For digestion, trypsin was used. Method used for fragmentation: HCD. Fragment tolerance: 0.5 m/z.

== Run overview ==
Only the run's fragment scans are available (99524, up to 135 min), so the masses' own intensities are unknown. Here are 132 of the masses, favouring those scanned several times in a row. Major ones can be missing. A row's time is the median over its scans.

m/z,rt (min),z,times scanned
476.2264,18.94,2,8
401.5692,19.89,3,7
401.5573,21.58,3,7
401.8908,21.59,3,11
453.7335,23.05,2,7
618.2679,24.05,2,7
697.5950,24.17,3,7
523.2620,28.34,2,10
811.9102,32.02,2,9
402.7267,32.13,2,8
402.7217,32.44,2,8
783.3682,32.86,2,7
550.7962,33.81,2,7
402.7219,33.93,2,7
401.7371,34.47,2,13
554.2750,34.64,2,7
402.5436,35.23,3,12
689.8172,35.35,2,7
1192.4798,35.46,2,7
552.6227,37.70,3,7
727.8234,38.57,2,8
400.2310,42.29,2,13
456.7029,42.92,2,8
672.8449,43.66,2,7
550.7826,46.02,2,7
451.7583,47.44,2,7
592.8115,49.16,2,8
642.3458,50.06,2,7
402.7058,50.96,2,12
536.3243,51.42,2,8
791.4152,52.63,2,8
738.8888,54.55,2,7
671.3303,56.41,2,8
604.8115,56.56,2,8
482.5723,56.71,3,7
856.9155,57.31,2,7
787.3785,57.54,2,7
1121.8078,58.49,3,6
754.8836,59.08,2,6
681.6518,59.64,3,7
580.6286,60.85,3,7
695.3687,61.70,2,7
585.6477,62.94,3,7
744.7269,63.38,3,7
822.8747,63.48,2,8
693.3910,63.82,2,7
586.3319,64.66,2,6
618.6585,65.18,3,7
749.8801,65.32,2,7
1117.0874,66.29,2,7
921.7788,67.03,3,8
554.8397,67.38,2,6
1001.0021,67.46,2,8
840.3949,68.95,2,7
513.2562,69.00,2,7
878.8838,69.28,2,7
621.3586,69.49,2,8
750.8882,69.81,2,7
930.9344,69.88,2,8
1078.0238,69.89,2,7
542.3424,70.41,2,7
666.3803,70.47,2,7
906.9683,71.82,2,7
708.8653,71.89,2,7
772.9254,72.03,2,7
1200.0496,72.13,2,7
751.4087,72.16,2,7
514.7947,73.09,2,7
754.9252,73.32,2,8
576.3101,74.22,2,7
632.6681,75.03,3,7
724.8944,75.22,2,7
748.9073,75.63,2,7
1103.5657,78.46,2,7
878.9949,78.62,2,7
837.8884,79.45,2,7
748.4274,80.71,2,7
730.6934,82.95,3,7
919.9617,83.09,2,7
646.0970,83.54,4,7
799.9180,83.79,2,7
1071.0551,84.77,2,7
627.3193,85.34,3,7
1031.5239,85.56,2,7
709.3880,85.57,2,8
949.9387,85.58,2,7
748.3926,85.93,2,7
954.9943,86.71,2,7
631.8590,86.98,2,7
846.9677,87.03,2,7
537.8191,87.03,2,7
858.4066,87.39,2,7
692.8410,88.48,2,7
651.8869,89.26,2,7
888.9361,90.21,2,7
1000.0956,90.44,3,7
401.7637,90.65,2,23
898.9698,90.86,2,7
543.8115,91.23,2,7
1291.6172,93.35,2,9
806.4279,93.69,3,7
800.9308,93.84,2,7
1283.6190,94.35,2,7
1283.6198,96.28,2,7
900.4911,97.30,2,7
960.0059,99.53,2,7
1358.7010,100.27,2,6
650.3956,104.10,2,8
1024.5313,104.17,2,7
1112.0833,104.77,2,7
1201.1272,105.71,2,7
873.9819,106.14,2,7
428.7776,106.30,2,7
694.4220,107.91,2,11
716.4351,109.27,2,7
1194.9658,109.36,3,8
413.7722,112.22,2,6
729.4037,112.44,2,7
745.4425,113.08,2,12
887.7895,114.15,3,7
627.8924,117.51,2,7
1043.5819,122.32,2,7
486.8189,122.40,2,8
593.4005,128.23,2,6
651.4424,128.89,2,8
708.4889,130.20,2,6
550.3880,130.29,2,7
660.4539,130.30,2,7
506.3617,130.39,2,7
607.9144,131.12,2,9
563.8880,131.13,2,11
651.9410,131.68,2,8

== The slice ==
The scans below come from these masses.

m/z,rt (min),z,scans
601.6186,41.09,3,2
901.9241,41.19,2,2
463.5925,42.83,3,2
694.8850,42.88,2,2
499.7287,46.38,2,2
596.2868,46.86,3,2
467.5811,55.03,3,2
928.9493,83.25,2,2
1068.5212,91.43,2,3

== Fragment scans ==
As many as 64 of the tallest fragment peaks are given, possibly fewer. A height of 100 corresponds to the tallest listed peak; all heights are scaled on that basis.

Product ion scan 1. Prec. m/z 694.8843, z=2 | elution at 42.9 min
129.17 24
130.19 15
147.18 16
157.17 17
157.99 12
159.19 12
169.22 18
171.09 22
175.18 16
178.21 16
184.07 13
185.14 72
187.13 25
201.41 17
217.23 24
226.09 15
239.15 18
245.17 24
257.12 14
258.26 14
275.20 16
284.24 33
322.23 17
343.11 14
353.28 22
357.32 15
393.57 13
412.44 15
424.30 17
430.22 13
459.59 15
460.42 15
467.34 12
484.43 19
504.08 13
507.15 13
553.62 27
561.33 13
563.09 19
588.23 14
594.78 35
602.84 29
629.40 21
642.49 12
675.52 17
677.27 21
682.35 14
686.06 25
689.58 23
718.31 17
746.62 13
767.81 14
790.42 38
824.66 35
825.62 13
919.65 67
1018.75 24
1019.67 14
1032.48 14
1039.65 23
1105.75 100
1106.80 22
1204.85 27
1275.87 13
Likeliest peptide: LAVSVEDSEAIKK, confident, 99%
Peak labels:
1105.75 → y10
185.14 → b2
919.65 → y8
790.42 → y7
284.24 → b3
1204.85 → y11
553.62 → y10++
686.06 → precursor-H2O++
129.17 → y1-H2O
1018.75 → y9
1106.80 → y10 isotope
353.28 → b4-H2O
157.17 → a2
675.52 → y6
147.18 → y1
275.20 → y2
459.59 → y4
258.26 → y2-NH3
1019.67 → y9 isotope
1275.87 → y12

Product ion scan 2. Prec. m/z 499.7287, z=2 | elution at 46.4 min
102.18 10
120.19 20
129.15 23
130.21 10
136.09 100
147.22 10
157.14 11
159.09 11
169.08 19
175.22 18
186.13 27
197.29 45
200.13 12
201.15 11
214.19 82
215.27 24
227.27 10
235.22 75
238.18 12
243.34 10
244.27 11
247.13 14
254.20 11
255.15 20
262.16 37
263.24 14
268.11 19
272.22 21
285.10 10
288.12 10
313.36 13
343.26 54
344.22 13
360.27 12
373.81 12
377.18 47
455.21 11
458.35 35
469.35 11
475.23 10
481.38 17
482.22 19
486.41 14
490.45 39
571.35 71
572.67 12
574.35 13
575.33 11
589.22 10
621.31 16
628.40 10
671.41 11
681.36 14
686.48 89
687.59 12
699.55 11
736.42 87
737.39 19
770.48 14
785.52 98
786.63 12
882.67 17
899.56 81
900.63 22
Likeliest peptide: VYDMIDDK, confident, 99%
Peak labels:
136.09 → immonium Y
736.42 → y6
899.56 → y7
235.22 → a2
377.18 → y3
490.45 → y4
262.16 → y2
129.15 → y1-H2O
900.63 → y7 isotope
621.31 → y5
360.27 → b3-H2O or y3-NH3
147.22 → y1

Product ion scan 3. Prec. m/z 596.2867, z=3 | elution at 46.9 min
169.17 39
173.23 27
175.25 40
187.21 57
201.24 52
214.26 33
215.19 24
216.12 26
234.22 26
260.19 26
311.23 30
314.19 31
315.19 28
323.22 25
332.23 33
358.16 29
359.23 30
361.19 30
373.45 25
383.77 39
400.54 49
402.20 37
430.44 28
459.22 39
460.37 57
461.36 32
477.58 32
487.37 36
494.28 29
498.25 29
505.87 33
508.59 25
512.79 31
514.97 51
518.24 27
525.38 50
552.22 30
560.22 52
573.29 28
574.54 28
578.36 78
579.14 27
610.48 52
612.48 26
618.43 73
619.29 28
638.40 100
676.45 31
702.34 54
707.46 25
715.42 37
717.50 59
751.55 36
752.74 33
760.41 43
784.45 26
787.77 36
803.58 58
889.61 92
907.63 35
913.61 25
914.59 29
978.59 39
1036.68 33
Likeliest peptide: MGHAGAIIM[Oxidation]GDVGTPESK, probable, 90%
Peak labels:
638.40 → b7
889.61 → y9
618.43 → y6
717.50 → y7
460.37 → y4
525.38 → b6
751.55 → b8
1036.68 → y10
619.29 → y6 isotope
234.22 → y2

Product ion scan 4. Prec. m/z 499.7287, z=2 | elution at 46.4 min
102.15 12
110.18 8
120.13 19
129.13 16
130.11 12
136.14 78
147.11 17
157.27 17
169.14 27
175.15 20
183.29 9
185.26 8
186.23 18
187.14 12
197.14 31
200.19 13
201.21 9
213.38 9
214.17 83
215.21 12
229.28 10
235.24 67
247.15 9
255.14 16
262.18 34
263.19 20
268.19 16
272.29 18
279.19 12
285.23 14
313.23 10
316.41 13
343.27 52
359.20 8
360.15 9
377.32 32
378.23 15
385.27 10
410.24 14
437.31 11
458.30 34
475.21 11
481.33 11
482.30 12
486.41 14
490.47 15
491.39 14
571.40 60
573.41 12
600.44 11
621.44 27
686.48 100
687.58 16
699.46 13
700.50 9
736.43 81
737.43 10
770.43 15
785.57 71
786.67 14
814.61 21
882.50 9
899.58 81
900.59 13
Same precursor as scan 2 and at about the same time. Recurring here: scan 2's y1, y2, y3, y4, y5, y6 and y7.
Likeliest peptide: VYDMIDDK, confident, 99%
Peak labels:
736.43 → y6
899.58 → y7
136.14 → immonium Y
235.24 → a2
262.18 → y2
377.32 → y3
621.44 → y5
147.11 → y1
129.13 → y1-H2O
490.47 → y4
900.59 → y7 isotope

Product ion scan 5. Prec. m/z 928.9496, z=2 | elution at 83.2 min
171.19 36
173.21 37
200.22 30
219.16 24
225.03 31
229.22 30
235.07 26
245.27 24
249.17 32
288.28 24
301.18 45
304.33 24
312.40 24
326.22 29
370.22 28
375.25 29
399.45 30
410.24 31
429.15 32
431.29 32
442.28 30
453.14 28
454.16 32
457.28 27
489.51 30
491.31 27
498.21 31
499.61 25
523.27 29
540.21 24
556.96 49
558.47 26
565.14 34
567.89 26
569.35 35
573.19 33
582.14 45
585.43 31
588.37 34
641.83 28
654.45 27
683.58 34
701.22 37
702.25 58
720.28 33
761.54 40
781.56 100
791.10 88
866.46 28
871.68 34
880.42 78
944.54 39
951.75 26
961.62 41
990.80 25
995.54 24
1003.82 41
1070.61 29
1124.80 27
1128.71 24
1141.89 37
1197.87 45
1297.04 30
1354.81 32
Likeliest peptide: YLPEDDEDVPDIAPIR, confident, 99%
Peak labels:
781.56 → y7
791.10 → y14++
880.42 → y8
569.35 → y5
249.17 → a2
1354.81 → y12
1124.80 → y10
288.28 → y2
995.54 → y9

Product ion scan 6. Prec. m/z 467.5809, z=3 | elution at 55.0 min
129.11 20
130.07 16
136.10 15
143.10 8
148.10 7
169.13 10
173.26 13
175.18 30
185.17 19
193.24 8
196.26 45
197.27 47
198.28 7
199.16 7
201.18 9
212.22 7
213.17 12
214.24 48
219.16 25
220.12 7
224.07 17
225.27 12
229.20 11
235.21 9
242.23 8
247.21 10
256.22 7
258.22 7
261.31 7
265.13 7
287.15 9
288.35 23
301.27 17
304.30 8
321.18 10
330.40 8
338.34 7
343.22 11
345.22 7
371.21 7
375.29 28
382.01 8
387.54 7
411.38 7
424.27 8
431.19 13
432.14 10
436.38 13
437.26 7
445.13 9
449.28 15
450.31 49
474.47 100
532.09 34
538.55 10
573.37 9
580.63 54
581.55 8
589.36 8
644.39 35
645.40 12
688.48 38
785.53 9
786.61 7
Likeliest peptide: QLPDFRPGDTVR, confident, 99%
Peak labels:
474.47 → y8++
580.63 → y10++
214.24 → a2
644.39 → y6
532.09 → y9++
175.18 → y1
375.29 → y3
645.40 → y6 isotope
321.18 → b3-H2O
573.37 → a5
242.23 → b2
256.22 → y2-H2O

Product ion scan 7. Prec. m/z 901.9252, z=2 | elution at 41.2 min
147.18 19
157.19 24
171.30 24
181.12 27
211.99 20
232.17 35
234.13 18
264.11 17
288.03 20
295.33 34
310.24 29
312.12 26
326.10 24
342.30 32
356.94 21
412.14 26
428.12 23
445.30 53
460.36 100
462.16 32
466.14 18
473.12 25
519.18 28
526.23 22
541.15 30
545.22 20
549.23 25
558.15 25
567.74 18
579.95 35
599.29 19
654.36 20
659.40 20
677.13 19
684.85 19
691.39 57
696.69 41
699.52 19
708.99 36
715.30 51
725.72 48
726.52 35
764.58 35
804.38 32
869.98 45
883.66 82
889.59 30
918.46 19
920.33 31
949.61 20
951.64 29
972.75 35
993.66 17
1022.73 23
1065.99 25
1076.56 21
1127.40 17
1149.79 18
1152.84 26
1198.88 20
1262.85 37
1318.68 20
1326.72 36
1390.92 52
Relative to scan 3, this peptide measures about 16.00 Da heavier. Recurring here: that scan's y2, y4 and y9. Moved by the same mass: scan 3's b6 to 541.15, b7 to 654.36.
Likeliest peptide: M[Oxidation]GHAGAIIM[Oxidation]GDVGTPESK, confident, 99%
Peak labels:
460.36 → y4
445.30 → y9++
1390.92 → y14
1262.85 → y12
342.30 → b3
541.15 → b6
889.59 → y9
519.18 → y10++
654.36 → b7
147.18 → y1
699.52 → y7-H2O
234.13 → y2
1149.79 → y11

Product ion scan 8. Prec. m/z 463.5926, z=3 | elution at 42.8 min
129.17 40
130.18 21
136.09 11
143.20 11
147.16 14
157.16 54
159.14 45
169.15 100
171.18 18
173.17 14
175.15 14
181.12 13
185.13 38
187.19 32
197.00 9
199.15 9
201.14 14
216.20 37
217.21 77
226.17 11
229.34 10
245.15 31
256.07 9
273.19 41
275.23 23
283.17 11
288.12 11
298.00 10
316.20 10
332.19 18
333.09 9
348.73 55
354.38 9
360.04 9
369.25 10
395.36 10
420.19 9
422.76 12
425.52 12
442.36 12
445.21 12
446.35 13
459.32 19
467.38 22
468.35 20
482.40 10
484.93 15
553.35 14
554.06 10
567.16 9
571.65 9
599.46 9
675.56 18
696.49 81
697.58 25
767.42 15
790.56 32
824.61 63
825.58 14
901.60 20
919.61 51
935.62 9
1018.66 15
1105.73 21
The same neutral mass as scan 1, in a different charge state and at about the same time. The peaks in common include scan 1's y2, y4, y6, y7, y8, y9, y10 and y10++.
Likeliest peptide: LAVSVEDSEAIKK, confident, 99%
Peak labels:
696.49 → b7-H2O
348.73 → b7-H2O++
157.16 → a2
919.61 → y8
129.17 → y1-H2O
185.13 → b2
790.56 → y7
697.58 → b7-H2O isotope
275.23 → y2
1105.73 → y10
901.60 → y8-H2O
459.32 → y4
675.56 → y6
1018.66 → y9
147.16 → y1
553.35 → y10++
599.46 → b6

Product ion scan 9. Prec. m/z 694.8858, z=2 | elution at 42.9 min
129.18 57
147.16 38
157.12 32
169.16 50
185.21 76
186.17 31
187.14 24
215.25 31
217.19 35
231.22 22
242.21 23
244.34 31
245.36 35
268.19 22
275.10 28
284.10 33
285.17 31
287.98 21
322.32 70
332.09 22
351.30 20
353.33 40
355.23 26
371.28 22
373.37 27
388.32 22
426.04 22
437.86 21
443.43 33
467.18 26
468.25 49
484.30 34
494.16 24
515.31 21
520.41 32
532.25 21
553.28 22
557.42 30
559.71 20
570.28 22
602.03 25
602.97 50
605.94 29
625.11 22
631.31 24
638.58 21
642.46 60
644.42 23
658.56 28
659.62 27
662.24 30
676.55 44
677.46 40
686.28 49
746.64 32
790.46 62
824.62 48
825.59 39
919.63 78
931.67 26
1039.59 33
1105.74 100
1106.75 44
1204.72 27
Same neutral mass as scan 8, in a different charge state and at about the same time. The peaks in common include scan 8's b2, y1, y2, y7, y8, y10 and y10++.
Likeliest peptide: LAVSVEDSEAIKK, confident, 99%
Peak labels:
1105.74 → y10
919.63 → y8
185.21 → b2
790.46 → y7
129.18 → y1-H2O
602.97 → y11++
686.28 → precursor-H2O++
1106.75 → y10 isotope
353.33 → b4-H2O
147.16 → y1
284.10 → b3
157.12 → a2
275.10 → y2
1204.72 → y11
553.28 → y10++
371.28 → b4
388.32 → y3
638.58 → y12++

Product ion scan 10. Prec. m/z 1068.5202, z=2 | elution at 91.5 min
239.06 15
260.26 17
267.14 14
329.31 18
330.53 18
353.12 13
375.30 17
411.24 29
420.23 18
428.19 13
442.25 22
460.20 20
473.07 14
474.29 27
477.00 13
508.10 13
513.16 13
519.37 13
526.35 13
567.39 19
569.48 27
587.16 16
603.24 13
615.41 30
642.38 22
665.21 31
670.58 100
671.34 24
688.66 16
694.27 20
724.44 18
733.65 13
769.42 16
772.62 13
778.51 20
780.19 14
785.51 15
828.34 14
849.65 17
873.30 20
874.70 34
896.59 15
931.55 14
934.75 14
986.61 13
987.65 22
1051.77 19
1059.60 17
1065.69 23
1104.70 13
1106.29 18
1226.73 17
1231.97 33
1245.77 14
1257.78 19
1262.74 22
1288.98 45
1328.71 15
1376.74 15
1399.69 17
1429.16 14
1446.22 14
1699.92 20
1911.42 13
Likeliest peptide: GVEEAM[Oxidation]QSGPM[Oxidation]LGFPVVDIK, confident, 99%
Peak labels:
670.58 → y6
1288.98 → y12
874.70 → y8
1231.97 → y11
615.41 → b6-H2O
474.29 → y4
987.65 → y9
1262.74 → b12
375.30 → y3
260.26 → y2
1059.60 → precursor-H2O++
688.66 → y13++
1245.77 → b12-NH3

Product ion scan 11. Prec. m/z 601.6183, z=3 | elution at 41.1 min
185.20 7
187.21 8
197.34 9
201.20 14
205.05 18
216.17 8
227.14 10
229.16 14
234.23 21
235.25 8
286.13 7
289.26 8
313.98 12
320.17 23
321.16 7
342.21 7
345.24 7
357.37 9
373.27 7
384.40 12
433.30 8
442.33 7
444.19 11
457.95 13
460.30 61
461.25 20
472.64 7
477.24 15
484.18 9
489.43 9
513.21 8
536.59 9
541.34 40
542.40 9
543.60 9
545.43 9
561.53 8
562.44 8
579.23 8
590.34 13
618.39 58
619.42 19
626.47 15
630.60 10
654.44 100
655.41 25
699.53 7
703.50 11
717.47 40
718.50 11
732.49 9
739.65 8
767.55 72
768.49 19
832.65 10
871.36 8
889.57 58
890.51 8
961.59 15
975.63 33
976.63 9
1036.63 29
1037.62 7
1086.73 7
The same neutral mass as scan 7, at another charge and at about the same time. Recurring here: scan 7's b3, b6, b7, y2, y4 and y9.
Likeliest peptide: M[Oxidation]GHAGAIIM[Oxidation]GDVGTPESK, confident, 99%
Peak labels:
654.44 → b7
767.55 → b8
460.30 → y4
618.39 → y6
889.57 → y9
541.34 → b6
717.47 → y7
1036.63 → y10
655.41 → b7 isotope
234.23 → y2
461.25 → y4 isotope
619.42 → y6 isotope
768.49 → b8 isotope
205.05 → b2
457.95 → b9++
384.40 → b8++
718.50 → y7 isotope
542.40 → b6 isotope
561.53 → y5
187.21 → b2-H2O
890.51 → y9 isotope
216.17 → y2-H2O
699.53 → y7-H2O
342.21 → b3
1086.73 → b11
1037.62 → y10 isotope
345.24 → y3-H2O

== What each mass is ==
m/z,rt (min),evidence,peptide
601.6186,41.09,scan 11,M[Oxidation]GHAGAIIM[Oxidation]GDVGTPESK
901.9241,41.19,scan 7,M[Oxidation]GHAGAIIM[Oxidation]GDVGTPESK
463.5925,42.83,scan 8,LAVSVEDSEAIKK
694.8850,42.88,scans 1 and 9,LAVSVEDSEAIKK
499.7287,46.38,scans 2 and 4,VYDMIDDK
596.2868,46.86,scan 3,MGHAGAIIM[Oxidation]GDVGTPESK
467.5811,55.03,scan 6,QLPDFRPGDTVR
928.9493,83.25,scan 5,YLPEDDEDVPDIAPIR
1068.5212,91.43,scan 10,GVEEAM[Oxidation]QSGPM[Oxidation]LGFPVVDIK